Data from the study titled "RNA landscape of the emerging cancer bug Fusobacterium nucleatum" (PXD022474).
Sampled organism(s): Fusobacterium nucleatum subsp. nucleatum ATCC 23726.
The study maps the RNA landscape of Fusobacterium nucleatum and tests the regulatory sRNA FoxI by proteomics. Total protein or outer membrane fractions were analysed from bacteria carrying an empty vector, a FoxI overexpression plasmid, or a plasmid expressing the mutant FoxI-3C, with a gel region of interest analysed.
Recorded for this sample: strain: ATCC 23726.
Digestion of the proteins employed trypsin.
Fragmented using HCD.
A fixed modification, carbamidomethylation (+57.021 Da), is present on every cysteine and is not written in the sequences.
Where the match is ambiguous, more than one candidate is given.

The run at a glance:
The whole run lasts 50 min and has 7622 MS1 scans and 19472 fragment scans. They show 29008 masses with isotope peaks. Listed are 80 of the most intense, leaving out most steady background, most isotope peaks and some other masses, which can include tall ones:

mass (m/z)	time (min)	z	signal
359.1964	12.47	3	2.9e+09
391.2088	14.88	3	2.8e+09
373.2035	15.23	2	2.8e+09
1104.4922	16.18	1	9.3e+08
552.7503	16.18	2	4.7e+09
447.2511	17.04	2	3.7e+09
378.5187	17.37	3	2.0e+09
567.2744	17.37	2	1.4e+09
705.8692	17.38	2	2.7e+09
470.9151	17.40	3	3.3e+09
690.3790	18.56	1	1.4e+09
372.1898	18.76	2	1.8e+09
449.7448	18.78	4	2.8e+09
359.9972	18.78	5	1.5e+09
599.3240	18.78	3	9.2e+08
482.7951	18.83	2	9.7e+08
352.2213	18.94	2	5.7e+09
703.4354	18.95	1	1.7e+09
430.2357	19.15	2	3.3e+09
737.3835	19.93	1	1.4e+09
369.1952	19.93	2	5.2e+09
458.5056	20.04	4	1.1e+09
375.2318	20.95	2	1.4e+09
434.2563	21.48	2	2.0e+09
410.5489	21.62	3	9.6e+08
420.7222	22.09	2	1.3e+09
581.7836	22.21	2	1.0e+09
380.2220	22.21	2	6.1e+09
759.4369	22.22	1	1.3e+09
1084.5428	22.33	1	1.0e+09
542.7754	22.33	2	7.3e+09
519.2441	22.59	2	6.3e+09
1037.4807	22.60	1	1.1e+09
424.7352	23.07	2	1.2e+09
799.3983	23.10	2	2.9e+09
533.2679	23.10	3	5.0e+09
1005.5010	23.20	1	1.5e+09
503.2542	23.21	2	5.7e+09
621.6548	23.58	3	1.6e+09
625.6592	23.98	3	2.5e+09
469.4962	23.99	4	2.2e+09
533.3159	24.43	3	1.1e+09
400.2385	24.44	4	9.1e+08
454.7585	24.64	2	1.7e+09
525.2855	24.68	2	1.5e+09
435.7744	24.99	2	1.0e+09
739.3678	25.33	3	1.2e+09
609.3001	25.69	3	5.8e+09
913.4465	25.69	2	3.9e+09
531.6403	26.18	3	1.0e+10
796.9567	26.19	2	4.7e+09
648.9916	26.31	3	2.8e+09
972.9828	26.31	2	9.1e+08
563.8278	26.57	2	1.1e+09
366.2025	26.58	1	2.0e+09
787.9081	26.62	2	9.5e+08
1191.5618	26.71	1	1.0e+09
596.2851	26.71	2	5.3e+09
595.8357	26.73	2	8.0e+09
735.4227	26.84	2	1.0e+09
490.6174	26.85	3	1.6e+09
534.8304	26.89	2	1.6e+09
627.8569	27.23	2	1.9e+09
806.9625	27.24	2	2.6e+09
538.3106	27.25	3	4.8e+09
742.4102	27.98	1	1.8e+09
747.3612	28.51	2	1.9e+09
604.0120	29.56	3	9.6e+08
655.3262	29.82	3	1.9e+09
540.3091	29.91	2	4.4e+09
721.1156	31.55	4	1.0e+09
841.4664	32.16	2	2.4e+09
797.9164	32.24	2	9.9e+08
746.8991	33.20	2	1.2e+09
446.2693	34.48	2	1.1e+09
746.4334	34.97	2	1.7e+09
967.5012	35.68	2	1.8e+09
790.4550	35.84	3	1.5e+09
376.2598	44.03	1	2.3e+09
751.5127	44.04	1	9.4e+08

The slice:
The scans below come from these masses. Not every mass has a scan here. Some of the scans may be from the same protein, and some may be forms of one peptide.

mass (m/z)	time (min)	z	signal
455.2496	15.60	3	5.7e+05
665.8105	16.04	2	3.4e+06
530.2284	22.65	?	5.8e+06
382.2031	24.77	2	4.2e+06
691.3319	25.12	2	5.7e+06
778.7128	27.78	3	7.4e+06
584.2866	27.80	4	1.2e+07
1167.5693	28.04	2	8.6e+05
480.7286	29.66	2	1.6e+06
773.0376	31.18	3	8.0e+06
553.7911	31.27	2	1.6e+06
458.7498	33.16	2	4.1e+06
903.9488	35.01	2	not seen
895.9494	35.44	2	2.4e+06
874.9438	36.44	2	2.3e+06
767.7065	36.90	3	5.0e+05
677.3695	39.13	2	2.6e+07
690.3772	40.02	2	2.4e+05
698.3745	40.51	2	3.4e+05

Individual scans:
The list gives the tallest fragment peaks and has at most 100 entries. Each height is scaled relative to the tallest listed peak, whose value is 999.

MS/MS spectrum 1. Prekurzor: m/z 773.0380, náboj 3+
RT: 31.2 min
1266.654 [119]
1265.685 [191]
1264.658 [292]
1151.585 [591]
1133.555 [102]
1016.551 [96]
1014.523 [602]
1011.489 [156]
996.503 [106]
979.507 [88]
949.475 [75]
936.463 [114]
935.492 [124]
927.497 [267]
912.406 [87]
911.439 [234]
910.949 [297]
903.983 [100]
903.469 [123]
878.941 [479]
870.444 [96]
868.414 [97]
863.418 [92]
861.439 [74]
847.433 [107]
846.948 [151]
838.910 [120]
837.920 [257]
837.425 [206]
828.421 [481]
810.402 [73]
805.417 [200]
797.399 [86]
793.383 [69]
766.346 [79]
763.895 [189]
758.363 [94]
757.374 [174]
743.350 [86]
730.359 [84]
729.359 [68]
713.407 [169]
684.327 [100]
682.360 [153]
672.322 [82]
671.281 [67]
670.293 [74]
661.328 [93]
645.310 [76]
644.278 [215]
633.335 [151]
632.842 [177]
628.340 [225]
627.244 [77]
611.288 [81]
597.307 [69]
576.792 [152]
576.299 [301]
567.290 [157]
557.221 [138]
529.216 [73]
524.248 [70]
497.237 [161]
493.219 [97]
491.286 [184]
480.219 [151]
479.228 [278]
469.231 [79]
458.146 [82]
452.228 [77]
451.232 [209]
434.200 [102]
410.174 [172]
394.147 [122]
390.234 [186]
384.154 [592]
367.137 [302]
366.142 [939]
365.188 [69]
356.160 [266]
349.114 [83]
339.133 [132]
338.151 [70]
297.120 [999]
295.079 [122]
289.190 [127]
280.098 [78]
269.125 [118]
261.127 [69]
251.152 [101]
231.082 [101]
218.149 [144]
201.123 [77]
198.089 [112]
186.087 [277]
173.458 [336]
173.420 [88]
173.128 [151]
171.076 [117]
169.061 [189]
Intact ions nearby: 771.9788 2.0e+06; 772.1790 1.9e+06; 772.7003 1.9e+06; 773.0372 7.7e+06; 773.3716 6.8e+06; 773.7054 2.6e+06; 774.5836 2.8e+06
Peptide call: [Gln->pyro-Glu]-QGQSLM[Oxidation]M[Oxidation]YVIHSVAEHTTAAK
Probability: 99%
Lower-ranked matches: n/a
Source protein: FAD dependent oxidoreductase (fixC, D5REM2)
What each peak is:
218.149,y2
289.190,y3
390.234,y4
491.286,y5
628.340,y6
757.374,y7
828.421,y8
927.497,y9
1014.523,y10
1151.585,y11
576.299,y11++
1264.658,y12
632.842,y12++
682.360,y13++
763.895,y14++
837.425,y15++
910.949,y16++
169.061,b2
297.120,b3
384.154,b4
497.237,b5
644.278,b6
201.123,y2-NH3
810.402,y8-H2O
996.503,y10-H2O
1133.555,y11-H2O
567.290,y11-H2O++
805.417,y15-CH4SO++
878.941,y16-CH4SO++
280.098,b3-NH3
366.142,b4-H2O
479.228,b5-H2O
627.244,b6-NH3
269.125,a3
356.160,a4
186.087,internal-GQ
251.152,internal-IH
261.127,internal-LM[Oxidation]
295.079,internal-M[Oxidation]M[Oxidation]
410.174,internal-M[Oxidation]YV
458.146,internal-M[Oxidation]M[Oxidation]Y
837.920,y15++ 13C

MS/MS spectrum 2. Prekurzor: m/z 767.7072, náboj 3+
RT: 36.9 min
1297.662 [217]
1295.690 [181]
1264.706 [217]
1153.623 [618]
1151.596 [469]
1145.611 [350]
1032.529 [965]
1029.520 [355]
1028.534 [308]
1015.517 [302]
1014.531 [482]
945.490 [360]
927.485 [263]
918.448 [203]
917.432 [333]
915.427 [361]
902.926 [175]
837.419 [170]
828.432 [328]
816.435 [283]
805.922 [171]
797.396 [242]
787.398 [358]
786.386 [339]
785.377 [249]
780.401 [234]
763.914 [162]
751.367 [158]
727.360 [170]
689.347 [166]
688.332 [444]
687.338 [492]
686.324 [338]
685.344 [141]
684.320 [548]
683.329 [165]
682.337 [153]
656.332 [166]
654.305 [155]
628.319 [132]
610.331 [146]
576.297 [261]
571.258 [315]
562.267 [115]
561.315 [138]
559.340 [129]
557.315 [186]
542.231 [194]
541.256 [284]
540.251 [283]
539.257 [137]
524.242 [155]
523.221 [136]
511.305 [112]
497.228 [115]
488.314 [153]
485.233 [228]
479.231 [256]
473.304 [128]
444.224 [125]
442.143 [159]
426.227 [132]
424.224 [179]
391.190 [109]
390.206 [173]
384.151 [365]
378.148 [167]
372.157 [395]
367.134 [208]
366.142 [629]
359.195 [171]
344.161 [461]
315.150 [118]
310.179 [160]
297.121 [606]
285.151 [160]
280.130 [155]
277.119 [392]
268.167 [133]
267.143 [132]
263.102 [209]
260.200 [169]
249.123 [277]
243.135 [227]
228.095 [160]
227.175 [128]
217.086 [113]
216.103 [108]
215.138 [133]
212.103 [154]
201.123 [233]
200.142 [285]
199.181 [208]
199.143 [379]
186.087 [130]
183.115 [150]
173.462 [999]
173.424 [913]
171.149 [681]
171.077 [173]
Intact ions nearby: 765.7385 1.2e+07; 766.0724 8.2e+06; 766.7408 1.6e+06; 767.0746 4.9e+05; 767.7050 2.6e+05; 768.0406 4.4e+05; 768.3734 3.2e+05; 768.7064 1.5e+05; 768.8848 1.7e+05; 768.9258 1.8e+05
Against scan 1, this peptide measures about 15.99 Da lighter. Recurring here: scan 1's b4, b5, y8, y9, y10, y11, y11++ and y15++.
Peptide call: [Gln->pyro-Glu]-QGQSLMM[Oxidation]YVIHSVAEHTTAAK
Probability: 80%
Lower-ranked matches: [Gln->pyro-Glu]-QGQSLM[Oxidation]MYVIHSVAEHTTAAK (confidence 10%)
Same sequence; the site is what is uncertain.
Source protein: FAD dependent oxidoreductase (fixC, D5REM2)
What each peak is for the first candidate:
828.432,y8
927.485,y9
1014.531,y10
1151.596,y11
576.297,y11++
763.914,y14++
837.419,y15++
902.926,y16++
297.121,b3
384.151,b4
497.228,b5
200.142,y2-H2O
201.123,y2-NH3
610.331,y6-H2O
366.142,b4-H2O
479.231,b5-H2O

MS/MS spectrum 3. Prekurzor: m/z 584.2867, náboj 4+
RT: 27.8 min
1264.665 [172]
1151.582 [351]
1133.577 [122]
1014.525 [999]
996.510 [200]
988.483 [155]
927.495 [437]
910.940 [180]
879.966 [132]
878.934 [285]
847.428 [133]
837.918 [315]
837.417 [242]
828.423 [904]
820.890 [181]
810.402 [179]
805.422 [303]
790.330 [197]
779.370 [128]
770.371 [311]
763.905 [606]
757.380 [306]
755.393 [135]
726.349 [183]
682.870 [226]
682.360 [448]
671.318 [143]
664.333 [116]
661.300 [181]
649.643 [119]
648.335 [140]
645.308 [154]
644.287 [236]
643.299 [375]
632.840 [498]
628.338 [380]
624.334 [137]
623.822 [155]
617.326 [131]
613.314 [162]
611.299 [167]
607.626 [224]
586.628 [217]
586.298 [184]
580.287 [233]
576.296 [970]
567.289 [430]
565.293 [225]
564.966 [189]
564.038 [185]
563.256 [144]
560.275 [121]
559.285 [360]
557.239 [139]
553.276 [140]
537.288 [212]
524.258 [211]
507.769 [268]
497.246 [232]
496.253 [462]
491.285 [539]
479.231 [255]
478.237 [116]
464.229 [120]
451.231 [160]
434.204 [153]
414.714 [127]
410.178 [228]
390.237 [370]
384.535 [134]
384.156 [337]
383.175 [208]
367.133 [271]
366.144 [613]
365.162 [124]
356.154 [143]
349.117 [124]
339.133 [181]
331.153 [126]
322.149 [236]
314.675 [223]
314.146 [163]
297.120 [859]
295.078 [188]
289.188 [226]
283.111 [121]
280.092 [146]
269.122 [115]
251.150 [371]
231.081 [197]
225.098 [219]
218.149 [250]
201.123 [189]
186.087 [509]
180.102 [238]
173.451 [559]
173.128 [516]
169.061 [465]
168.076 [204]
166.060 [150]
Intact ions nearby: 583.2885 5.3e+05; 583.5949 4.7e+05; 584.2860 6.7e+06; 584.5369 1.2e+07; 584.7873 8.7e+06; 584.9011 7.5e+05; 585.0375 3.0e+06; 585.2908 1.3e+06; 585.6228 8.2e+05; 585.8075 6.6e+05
Compared with scan 1, this peptide measures about 17.03 Da heavier. Shared peaks include scan 1's y10, y11, y11++, y12, y12++, y14++, y15++ and y16++. Moved by the same mass: that scan's b2 to 186.087, b3 to 314.146, b6 to 661.300.
Peptide call: QGQSLM[Oxidation]M[Oxidation]YVIHSVAEHTTAAK
Probability: 99%
Lower-ranked matches: n/a
Source protein: FAD dependent oxidoreductase (fixC, D5REM2)
What each peak is:
218.149,y2
289.188,y3
390.237,y4
491.285,y5
628.338,y6
314.675,y6++
757.380,y7
828.423,y8
414.714,y8++
927.495,y9
1014.525,y10
507.769,y10++
1151.582,y11
576.296,y11++
384.535,y11+++
1264.665,y12
632.840,y12++
763.905,y14++
837.417,y15++
910.940,y16++
607.626,y16+++
186.087,b2
314.146,b3
661.300,b6
201.123,y2-NH3
810.402,y8-H2O
996.510,y10-H2O
1133.577,y11-H2O
567.289,y11-H2O++
755.393,y14-NH3++
805.422,y15-CH4SO++
168.076,b2-H2O
169.061,b2-NH3
297.120,b3-NH3
383.175,b4-H2O
384.156,b4-NH3
496.253,b5-H2O
790.330,b7-H2O
225.098,internal-HS
251.150,internal-IH
295.078,internal-M[Oxidation]M[Oxidation]
410.178,internal-M[Oxidation]YV
837.918,y15++ 13C

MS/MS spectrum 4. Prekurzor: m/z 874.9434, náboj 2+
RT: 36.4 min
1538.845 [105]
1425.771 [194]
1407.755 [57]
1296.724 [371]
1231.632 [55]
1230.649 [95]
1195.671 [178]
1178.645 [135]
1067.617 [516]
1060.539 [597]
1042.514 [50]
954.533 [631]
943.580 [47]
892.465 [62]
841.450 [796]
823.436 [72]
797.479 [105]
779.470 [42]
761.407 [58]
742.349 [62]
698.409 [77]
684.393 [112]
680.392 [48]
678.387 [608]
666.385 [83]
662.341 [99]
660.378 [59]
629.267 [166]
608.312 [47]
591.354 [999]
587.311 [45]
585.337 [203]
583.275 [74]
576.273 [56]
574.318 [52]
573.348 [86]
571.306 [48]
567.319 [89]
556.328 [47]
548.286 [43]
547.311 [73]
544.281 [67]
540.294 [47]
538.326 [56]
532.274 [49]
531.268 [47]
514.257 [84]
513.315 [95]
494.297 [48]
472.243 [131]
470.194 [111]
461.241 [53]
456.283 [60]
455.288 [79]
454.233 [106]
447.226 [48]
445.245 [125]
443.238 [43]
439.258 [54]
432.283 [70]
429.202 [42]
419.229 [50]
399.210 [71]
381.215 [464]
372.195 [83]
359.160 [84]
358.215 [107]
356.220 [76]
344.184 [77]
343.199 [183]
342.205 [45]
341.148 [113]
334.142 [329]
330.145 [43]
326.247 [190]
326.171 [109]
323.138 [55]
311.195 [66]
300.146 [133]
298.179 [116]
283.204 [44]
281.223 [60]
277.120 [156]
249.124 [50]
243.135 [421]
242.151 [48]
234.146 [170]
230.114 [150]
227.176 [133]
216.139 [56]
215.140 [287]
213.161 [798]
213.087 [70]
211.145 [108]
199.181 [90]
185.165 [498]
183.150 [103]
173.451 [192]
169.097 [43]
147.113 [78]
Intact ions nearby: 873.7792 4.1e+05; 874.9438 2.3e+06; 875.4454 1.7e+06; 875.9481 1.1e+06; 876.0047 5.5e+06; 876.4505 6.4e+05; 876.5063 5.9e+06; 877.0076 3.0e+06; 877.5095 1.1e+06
Peptide call: EIFEGLPAMVDDIATK
Probability: 90%
Lower-ranked matches: n/a
Source protein: FAD dependent oxidoreductase (fixC, D5REM2)
What each peak is:
147.113,y1
432.283,y4
547.311,y5
662.341,y6
761.407,y7
1060.539,y10
587.311,y11++
1230.649,y12
243.135,b2
576.273,b5
372.195,b3-H2O
215.140,a2

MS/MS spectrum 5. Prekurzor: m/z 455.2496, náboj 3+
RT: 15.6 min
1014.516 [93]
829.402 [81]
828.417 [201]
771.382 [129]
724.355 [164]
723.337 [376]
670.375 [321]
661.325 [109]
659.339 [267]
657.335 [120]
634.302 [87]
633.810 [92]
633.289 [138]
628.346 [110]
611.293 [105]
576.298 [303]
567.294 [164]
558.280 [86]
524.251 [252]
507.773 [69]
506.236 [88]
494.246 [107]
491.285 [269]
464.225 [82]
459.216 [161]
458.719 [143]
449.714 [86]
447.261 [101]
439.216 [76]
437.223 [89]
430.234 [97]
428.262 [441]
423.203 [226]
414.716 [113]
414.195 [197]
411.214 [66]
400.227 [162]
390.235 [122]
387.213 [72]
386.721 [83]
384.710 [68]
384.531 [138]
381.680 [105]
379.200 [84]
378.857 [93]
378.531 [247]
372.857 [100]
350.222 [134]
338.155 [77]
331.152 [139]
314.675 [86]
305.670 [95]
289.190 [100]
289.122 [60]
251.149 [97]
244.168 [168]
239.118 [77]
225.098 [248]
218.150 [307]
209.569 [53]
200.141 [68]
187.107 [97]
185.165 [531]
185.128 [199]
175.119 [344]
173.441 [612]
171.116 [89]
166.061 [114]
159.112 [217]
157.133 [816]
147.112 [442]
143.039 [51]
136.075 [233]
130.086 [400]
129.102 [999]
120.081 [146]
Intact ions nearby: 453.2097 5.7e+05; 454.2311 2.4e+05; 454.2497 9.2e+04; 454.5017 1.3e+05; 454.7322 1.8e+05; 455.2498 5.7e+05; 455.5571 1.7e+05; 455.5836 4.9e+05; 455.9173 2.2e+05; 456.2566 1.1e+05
Against scan 3, the neutral mass is about 970.39 Da lighter. Shared peaks include scan 3's y6, y6++, y8, y8++, y10, y10++, y11++ and y11+++.
Peptide call: VIHSVAEHTTAAK
Probability: 99%
Lower-ranked matches: n/a
Source protein: FAD dependent oxidoreductase (fixC, D5REM2)
What each peak is:
147.112,y1
218.150,y2
289.190,y3
390.235,y4
491.285,y5
628.346,y6
314.675,y6++
379.200,y7++
828.417,y8
414.716,y8++
1014.516,y10
507.773,y10++
576.298,y11++
384.531,y11+++
350.222,b3
129.102,y1-H2O
130.086,y1-NH3
200.141,y2-H2O
187.107,y4-NH3++
305.670,y6-H2O++
567.294,y11-H2O++
185.165,a2

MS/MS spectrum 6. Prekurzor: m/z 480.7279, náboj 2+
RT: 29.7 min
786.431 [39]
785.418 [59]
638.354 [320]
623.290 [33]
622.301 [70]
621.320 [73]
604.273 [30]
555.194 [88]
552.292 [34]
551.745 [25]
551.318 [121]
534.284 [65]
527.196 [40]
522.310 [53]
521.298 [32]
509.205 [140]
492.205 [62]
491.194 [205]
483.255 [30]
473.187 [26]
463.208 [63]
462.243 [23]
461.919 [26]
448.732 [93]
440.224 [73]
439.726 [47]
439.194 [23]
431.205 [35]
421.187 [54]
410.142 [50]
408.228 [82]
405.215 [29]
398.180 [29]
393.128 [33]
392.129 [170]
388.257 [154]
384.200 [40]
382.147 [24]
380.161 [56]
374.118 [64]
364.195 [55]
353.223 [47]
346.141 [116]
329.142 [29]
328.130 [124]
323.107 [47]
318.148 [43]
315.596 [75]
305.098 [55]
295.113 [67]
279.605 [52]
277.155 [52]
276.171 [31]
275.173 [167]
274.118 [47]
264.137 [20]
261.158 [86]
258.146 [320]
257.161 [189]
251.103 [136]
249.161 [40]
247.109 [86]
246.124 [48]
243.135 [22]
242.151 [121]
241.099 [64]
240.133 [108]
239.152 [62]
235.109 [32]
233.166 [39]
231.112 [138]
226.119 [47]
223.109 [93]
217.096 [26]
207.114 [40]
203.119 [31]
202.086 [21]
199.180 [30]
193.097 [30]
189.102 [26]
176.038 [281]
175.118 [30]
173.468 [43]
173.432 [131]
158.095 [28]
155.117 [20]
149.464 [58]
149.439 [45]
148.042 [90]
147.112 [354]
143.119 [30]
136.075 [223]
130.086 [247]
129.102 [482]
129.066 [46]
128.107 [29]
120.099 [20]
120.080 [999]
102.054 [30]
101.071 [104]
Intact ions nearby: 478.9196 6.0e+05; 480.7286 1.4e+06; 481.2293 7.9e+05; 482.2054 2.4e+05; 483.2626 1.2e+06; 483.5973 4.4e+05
Peptide call: [Formyl]-M[Oxidation]FSYLQK
Probability: 90%
Lower-ranked matches: n/a
Source protein: PTS system, N-acetylglucosamine-specific IIBC component (nagE, D5REM5)
What each peak is:
147.112,y1
275.173,y2
388.257,y3
551.318,y4
638.354,y5
785.418,y6
176.038,b1
323.107,b2
410.142,b3
129.102,y1-H2O
130.086,y1-NH3
257.161,y2-H2O
258.146,y2-NH3
621.320,y5-NH3
305.098,b2-H2O
346.141,b3-CH4SO
392.129,b3-H2O
509.205,b4-CH4SO
555.194,b4-H2O
148.042,a1
295.113,a2
382.147,a3
448.732,precursor-CH4SO++
207.114,internal-FS-CO
217.096,internal-FS-H2O
223.109,internal-SY-CO
235.109,internal-FS
242.151,internal-LQ
249.161,internal-YL-CO
251.103,internal-SY
277.155,internal-YL
405.215,internal-YLQ
101.071,immonium Q
120.080,immonium F
136.075,immonium Y

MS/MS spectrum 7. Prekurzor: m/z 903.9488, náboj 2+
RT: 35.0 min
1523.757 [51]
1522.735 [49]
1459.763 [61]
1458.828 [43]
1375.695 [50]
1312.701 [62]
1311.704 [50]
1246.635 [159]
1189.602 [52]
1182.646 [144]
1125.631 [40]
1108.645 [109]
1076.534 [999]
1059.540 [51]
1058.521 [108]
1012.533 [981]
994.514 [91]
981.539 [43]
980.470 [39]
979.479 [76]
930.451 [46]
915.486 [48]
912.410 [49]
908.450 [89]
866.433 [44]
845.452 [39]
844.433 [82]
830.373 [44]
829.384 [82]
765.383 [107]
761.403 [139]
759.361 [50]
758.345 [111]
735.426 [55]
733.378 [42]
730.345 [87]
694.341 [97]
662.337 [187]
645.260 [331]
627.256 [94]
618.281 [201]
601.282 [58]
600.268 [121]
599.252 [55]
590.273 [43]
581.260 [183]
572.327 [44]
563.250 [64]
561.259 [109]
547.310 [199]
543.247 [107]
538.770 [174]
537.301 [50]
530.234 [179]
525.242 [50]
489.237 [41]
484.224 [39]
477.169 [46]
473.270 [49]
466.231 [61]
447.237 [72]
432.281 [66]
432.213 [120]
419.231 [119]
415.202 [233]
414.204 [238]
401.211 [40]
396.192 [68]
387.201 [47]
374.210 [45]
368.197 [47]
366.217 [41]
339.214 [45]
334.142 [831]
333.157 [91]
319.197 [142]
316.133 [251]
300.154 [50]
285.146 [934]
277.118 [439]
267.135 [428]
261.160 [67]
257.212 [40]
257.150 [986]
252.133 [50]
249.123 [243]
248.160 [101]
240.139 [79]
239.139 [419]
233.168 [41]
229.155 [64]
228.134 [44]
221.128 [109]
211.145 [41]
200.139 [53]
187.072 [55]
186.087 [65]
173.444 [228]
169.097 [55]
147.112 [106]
Compared with scan 4, this peptide measures about 58.01 Da heavier. Shared peaks include scan 4's y1, y4, y5, y6 and y7.
Peptide call: [Acetyl]-EIFEGLPAM[Oxidation]VDDIATK
Probability: 75%
Lower-ranked matches: anything else (confidence 25%)
Source protein: FAD dependent oxidoreductase (fixC, D5REM2), if the peptide is right
What each peak is:
147.112,y1
248.160,y2
319.197,y3
432.281,y4
547.310,y5
662.337,y6
761.403,y7
908.450,y8
979.479,y9
1076.534,y10
538.770,y10++
1189.602,y11
1246.635,y12
1375.695,y13
1522.735,y14
285.146,b2
432.213,b3
561.259,b4
618.281,b5
915.486,y9-CH4SO
1012.533,y10-CH4SO
1058.521,y10-H2O
1182.646,y12-CH4SO
267.135,b2-H2O
414.204,b3-H2O
543.247,b4-H2O
600.268,b5-H2O
257.150,a2
169.097,internal-PA
187.072,internal-EG
211.145,internal-LP
249.123,internal-FE-CO
261.160,internal-IF
277.118,internal-FE
300.154,internal-EGL
316.133,internal-PAM[Oxidation]
334.142,internal-FEG
415.202,internal-PAM[Oxidation]V
477.169,internal-M[Oxidation]VDD
645.260,internal-PAM[Oxidation]VDD

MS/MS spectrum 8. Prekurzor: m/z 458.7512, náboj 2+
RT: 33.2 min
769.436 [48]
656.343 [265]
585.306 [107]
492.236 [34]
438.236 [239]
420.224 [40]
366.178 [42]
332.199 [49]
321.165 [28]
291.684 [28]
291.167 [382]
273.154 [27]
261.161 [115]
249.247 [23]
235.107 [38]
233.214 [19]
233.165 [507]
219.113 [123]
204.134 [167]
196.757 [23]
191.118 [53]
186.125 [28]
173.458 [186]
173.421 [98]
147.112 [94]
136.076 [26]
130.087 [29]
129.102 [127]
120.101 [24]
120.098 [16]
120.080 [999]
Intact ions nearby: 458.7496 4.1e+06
Peptide call: FLAFFSGK
Probability: 99%
Lower-ranked matches: n/a
Source protein: PTS system, N-acetylglucosamine-specific IIBC component (nagE, D5REM5)
What each peak is:
147.112,y1
204.134,y2
291.167,y3
438.236,y4
585.306,y5
656.343,y6
261.161,b2
332.199,b3
129.102,y1-H2O
130.087,y1-NH3
186.125,y2-H2O
273.154,y3-H2O
420.224,y4-H2O
233.165,a2
191.118,internal-AF-CO
219.113,internal-AF
235.107,internal-FS
120.080,immonium F

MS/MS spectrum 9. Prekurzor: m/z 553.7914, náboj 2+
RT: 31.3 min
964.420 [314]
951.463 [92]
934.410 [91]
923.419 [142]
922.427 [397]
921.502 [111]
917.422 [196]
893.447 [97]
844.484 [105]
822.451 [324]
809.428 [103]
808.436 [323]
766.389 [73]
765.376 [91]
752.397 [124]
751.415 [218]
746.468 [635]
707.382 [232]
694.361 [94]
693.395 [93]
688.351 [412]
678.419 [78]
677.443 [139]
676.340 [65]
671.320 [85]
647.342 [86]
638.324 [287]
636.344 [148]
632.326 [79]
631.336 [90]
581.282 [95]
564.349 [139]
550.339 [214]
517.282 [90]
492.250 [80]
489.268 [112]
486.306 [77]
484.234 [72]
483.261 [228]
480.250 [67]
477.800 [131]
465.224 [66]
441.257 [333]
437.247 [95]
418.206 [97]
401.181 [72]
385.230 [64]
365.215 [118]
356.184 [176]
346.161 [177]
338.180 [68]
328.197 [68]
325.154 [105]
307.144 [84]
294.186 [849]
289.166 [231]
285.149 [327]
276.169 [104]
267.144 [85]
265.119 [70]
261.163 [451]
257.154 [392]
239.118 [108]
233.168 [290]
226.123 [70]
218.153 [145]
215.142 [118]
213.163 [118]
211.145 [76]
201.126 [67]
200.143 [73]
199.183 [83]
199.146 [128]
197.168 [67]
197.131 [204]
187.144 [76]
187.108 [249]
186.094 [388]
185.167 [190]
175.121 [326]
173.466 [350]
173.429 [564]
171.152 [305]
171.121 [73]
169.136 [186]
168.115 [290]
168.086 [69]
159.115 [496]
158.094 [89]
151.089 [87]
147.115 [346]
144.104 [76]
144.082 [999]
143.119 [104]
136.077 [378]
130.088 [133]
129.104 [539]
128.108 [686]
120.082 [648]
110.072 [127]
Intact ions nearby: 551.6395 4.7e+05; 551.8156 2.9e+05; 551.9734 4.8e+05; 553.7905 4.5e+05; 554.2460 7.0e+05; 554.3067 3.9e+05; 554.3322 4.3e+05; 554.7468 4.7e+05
Peptide call: unassigned

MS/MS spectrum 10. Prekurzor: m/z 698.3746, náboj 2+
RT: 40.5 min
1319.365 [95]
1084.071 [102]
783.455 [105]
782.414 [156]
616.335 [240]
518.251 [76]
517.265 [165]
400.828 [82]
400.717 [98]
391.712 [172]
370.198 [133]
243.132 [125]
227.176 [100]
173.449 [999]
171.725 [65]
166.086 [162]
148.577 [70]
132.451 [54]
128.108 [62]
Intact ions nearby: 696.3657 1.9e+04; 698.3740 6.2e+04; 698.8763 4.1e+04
Peptide call: [Acetyl]-LVDFVTTVLEAF
Probability: 40%
Lower-ranked matches: anything else (confidence 60%)
Source protein: FAD dependent oxidoreductase (fixC, D5REM2), if the peptide is right
What each peak is:
166.086,y1
370.198,b3
517.265,b4
616.335,b5
128.108,a1
227.176,a2

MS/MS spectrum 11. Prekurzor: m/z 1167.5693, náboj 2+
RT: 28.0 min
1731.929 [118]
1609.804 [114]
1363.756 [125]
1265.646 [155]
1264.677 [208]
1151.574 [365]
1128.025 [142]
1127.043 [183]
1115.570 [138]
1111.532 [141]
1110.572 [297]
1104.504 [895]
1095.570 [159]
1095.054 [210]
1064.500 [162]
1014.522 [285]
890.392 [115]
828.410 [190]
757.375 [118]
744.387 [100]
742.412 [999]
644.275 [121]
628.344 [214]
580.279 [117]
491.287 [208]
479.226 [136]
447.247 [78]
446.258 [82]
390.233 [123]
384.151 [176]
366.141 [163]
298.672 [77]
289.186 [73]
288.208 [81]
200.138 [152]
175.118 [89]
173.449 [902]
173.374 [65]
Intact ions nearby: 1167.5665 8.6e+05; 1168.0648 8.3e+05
Same neutral mass as scan 3, in a different charge state and at about the same time. Shared peaks include that scan's y4, y5, y6, y7, y8, y10, y11 and y12.
Peptide call: QGQSLM[Oxidation]M[Oxidation]YVIHSVAEHTTAAK
Probability: 99%
Lower-ranked matches: n/a
Source protein: FAD dependent oxidoreductase (fixC, D5REM2)
What each peak is:
289.186,y3
390.233,y4
491.287,y5
628.344,y6
757.375,y7
828.410,y8
1014.522,y10
1151.574,y11
1264.677,y12
1363.756,y13
200.138,y2-H2O
384.151,b4-NH3
644.275,b6-NH3

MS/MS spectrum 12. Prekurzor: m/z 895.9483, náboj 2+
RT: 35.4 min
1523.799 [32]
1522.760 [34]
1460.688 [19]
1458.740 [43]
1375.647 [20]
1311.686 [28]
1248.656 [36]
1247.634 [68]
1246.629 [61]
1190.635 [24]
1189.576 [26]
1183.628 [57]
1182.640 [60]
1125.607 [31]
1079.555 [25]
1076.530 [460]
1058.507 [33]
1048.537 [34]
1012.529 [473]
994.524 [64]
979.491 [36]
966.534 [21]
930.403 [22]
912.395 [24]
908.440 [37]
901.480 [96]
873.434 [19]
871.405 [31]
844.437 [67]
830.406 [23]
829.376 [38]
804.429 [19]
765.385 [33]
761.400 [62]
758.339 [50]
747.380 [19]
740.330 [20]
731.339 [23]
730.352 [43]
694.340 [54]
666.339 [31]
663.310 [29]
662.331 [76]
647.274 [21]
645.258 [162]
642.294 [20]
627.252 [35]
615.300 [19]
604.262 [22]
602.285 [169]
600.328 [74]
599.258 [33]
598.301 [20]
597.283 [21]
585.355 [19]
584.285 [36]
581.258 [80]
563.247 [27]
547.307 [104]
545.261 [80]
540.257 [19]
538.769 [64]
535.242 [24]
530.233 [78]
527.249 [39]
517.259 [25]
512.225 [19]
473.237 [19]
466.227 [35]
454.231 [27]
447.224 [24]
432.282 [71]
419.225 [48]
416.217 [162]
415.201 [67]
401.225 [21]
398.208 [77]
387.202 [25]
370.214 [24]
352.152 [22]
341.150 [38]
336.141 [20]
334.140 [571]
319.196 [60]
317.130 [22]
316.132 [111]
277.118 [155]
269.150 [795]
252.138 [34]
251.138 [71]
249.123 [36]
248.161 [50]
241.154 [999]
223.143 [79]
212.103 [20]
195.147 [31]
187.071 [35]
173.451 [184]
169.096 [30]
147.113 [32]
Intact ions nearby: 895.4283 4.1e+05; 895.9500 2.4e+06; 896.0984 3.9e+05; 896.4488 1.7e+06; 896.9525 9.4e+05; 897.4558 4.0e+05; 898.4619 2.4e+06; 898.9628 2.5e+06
Relative to scan 4, this peptide measures about 42.01 Da heavier. Recurring here: that scan's y1, y4, y5, y6 and y7.
Peptide call: [Delta:H(2)C(2)]-EIFEGLPAM[Oxidation]VDDIATK
Probability: 90%
Lower-ranked matches: n/a
Source protein: FAD dependent oxidoreductase (fixC, D5REM2)
What each peak is:
147.113,y1
248.161,y2
319.196,y3
432.282,y4
547.307,y5
662.331,y6
761.400,y7
908.440,y8
979.491,y9
1076.530,y10
538.769,y10++
1246.629,y12
1522.760,y14
269.150,b2
416.217,b3
545.261,b4
602.285,b5
844.437,y8-CH4SO
1012.529,y10-CH4SO
1058.507,y10-H2O
1182.640,y12-CH4SO
615.300,y12-NH3++
1311.686,y13-CH4SO
1458.740,y14-CH4SO
251.138,b2-H2O
398.208,b3-H2O
527.249,b4-H2O
241.154,a2
169.096,internal-PA
187.071,internal-EG
249.123,internal-FE-CO
277.118,internal-FE
316.132,internal-PAM[Oxidation]
334.140,internal-FEG
415.201,internal-PAM[Oxidation]V
447.224,internal-IFEG
645.258,internal-PAM[Oxidation]VDD
1247.634,y12 13C

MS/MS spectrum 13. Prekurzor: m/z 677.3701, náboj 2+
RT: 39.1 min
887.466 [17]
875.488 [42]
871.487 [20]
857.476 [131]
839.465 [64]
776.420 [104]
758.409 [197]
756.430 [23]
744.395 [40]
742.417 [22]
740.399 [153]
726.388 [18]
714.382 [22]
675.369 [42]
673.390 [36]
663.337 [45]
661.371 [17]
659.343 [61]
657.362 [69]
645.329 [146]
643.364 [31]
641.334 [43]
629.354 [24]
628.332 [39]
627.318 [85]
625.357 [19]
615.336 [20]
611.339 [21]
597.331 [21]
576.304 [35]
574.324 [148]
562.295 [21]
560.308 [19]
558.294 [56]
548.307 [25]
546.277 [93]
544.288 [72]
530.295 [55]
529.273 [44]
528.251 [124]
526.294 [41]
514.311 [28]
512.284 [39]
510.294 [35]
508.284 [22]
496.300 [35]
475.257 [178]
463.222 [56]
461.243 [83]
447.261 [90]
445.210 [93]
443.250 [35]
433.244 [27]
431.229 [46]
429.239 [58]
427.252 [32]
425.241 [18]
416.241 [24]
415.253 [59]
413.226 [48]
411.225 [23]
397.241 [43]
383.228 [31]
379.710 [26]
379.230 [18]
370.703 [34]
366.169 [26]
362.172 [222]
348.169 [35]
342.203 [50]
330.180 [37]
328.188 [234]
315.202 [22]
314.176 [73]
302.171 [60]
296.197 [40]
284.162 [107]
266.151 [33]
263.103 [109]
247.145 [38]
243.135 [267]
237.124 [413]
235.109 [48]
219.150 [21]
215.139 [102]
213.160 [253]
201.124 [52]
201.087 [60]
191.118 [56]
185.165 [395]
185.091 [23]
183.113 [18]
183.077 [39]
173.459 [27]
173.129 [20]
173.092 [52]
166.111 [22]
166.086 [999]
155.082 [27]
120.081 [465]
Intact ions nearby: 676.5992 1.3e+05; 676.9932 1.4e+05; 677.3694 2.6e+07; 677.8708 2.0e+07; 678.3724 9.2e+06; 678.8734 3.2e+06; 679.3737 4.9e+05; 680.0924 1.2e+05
Peptide call: LVDFVTTVLEAF
Probability: 99%
Lower-ranked matches: n/a
Source protein: FAD dependent oxidoreductase (fixC, D5REM2)
What each peak is:
166.086,y1
237.124,y2
366.169,y3
213.160,b2
328.188,b3
475.257,b4
574.324,b5
675.369,b6
776.420,b7
875.488,b8
461.243,y4-H2O
560.308,y5-H2O
657.362,b6-H2O
758.409,b7-H2O
857.476,b8-H2O
185.165,a2
447.261,a4
173.092,internal-EA-CO
173.129,internal-VT-CO
183.077,internal-EA-H2O
183.113,internal-VT-H2O
201.087,internal-EA
201.124,internal-VT
215.139,internal-LE-CO
219.150,internal-FV-CO
235.109,internal-DF-CO
243.135,internal-LE
247.145,internal-FV
263.103,internal-DF
284.162,internal-VTT-H2O
302.171,internal-VTT
342.203,internal-VLE
362.172,internal-VDF
415.253,internal-TTVL
443.250,internal-TVLE
463.222,internal-DFVT
120.081,immonium F

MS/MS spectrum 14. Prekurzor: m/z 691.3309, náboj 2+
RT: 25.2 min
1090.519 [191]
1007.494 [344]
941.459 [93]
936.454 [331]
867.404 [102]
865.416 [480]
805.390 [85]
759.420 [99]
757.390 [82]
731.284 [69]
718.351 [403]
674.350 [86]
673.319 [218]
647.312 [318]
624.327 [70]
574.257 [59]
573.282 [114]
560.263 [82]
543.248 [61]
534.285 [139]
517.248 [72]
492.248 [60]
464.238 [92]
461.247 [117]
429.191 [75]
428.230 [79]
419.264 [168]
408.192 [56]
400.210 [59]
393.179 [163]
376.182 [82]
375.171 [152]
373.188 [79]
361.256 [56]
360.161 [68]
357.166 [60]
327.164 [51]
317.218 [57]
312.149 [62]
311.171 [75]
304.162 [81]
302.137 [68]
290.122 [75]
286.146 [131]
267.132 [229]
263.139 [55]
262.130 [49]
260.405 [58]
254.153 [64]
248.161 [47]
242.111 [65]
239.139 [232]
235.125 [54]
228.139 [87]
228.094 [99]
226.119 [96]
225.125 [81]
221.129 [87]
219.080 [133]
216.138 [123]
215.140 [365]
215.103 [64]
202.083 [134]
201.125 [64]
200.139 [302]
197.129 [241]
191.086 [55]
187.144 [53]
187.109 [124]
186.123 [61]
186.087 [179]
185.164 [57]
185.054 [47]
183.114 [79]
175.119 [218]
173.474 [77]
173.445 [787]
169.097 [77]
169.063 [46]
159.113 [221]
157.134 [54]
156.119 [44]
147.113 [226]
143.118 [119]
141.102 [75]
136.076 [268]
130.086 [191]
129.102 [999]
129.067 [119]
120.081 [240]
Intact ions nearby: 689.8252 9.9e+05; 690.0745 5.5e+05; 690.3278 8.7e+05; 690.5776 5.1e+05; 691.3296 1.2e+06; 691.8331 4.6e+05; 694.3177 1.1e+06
Peptide call: NLM[Oxidation]AAFAGESQAR
Probability: 99%
Lower-ranked matches: n/a
Source protein: Rubredoxin (rbr, D5RD91)
What each peak is:
175.119,y1
461.247,y4
647.312,y6
718.351,y7
865.416,y8
936.454,y9
1007.494,y10
228.139,b2
375.171,b3
517.248,b5
311.171,b3-CH4SO
357.166,b3-H2O
200.139,a2
120.081,immonium F

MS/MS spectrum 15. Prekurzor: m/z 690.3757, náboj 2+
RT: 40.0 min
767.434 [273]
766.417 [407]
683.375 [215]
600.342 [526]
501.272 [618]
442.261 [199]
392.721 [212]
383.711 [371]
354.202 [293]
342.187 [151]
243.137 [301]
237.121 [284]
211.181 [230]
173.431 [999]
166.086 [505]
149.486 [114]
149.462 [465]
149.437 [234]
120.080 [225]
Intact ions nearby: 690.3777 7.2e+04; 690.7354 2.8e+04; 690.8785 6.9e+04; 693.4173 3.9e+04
Peptide call: [Delta:H(2)C(2)]-LVDFVTTVLEAF
Probability: 40%
Lower-ranked matches: anything else (confidence 60%)
Source protein: FAD dependent oxidoreductase (fixC, D5REM2), if the peptide is right
What each peak is:
166.086,y1
237.121,y2
354.202,b3
501.272,b4
600.342,b5
683.375,b6-H2O
211.181,a2
120.080,immonium F

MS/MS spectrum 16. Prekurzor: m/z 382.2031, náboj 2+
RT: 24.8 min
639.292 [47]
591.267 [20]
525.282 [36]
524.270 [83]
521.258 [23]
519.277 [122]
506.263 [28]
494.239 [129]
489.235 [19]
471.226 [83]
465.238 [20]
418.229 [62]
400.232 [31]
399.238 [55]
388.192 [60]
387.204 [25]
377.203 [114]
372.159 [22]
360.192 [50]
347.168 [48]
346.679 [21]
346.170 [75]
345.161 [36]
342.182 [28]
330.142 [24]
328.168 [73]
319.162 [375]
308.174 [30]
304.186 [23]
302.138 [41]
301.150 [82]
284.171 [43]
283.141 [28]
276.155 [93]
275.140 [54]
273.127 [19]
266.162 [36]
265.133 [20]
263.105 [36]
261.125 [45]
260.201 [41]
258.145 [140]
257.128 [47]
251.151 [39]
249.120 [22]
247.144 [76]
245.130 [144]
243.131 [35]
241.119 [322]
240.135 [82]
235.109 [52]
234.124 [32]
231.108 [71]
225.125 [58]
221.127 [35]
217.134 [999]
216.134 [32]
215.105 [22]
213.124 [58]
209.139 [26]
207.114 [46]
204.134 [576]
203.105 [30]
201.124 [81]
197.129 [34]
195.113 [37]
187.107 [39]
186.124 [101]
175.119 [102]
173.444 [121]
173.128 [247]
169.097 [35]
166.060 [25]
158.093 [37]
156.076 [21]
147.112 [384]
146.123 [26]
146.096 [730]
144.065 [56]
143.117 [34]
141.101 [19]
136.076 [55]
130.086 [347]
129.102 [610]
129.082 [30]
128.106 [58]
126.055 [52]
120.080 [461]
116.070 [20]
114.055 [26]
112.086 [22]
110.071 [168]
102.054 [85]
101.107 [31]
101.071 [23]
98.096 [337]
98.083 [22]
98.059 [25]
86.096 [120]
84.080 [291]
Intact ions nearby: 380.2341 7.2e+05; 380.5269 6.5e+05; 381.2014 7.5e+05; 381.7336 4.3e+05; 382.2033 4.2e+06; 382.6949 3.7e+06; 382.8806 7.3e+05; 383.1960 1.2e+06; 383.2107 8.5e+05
Peptide call: [Delta:H(2)C(2)]-AFTVDGK
Probability: 90%
Lower-ranked matches: n/a
Source protein: FAD dependent oxidoreductase (fixC, D5REM2)
What each peak is:
147.112,y1
204.134,y2
319.162,y3
418.229,y4
519.277,y5
98.059,b1
245.130,b2
346.170,b3
129.102,y1-H2O
130.086,y1-NH3
186.124,y2-H2O
187.107,y2-NH3
301.150,y3-H2O
302.138,y3-NH3
328.168,b3-H2O
217.134,a2
84.080,immonium K-NH3
101.107,immonium K
120.080,immonium F

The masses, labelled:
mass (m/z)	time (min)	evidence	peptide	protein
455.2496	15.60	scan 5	VIHSVAEHTTAAK	fixC
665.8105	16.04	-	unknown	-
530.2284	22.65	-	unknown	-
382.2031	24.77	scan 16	[Delta:H(2)C(2)]-AFTVDGK	fixC
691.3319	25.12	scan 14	NLM[Oxidation]AAFAGESQAR	rbr
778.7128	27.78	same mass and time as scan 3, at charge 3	QGQSLM[Oxidation]M[Oxidation]YVIHSVAEHTTAAK	fixC
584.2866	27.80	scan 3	QGQSLM[Oxidation]M[Oxidation]YVIHSVAEHTTAAK	fixC
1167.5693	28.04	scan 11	QGQSLM[Oxidation]M[Oxidation]YVIHSVAEHTTAAK	fixC
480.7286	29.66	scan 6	[Formyl]-M[Oxidation]FSYLQK	nagE
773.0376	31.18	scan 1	[Gln->pyro-Glu]-QGQSLM[Oxidation]M[Oxidation]YVIHSVAEHTTAAK	fixC
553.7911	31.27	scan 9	unknown	-
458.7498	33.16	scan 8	FLAFFSGK	nagE
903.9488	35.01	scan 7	[Acetyl]-EIFEGLPAM[Oxidation]VDDIATK (uncertain)	fixC, if the peptide is right
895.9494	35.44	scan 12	[Delta:H(2)C(2)]-EIFEGLPAM[Oxidation]VDDIATK	fixC
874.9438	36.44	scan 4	EIFEGLPAMVDDIATK	fixC
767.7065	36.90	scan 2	[Gln->pyro-Glu]-QGQSLMM[Oxidation]YVIHSVAEHTTAAK (site uncertain)	fixC
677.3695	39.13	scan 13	LVDFVTTVLEAF	fixC
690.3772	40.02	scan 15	[Delta:H(2)C(2)]-LVDFVTTVLEAF (only a guess)	fixC, if the peptide is right
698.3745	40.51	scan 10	[Acetyl]-LVDFVTTVLEAF (only a guess)	fixC, if the peptide is right

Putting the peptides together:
- Scans 1, 2, 3, 4, 5, 11, 12, 13 and 16: 5 peptides of FAD dependent oxidoreductase (fixC, D5REM2). These scans cover residues 376-431 of its 431 residues. Scans 7, 10 and 15 may belong here too.
- Scans 6 and 8: 2 peptides of PTS system, N-acetylglucosamine-specific IIBC component (nagE, D5REM5). These scans cover residues 1-7 and 144-151 of its 489 residues.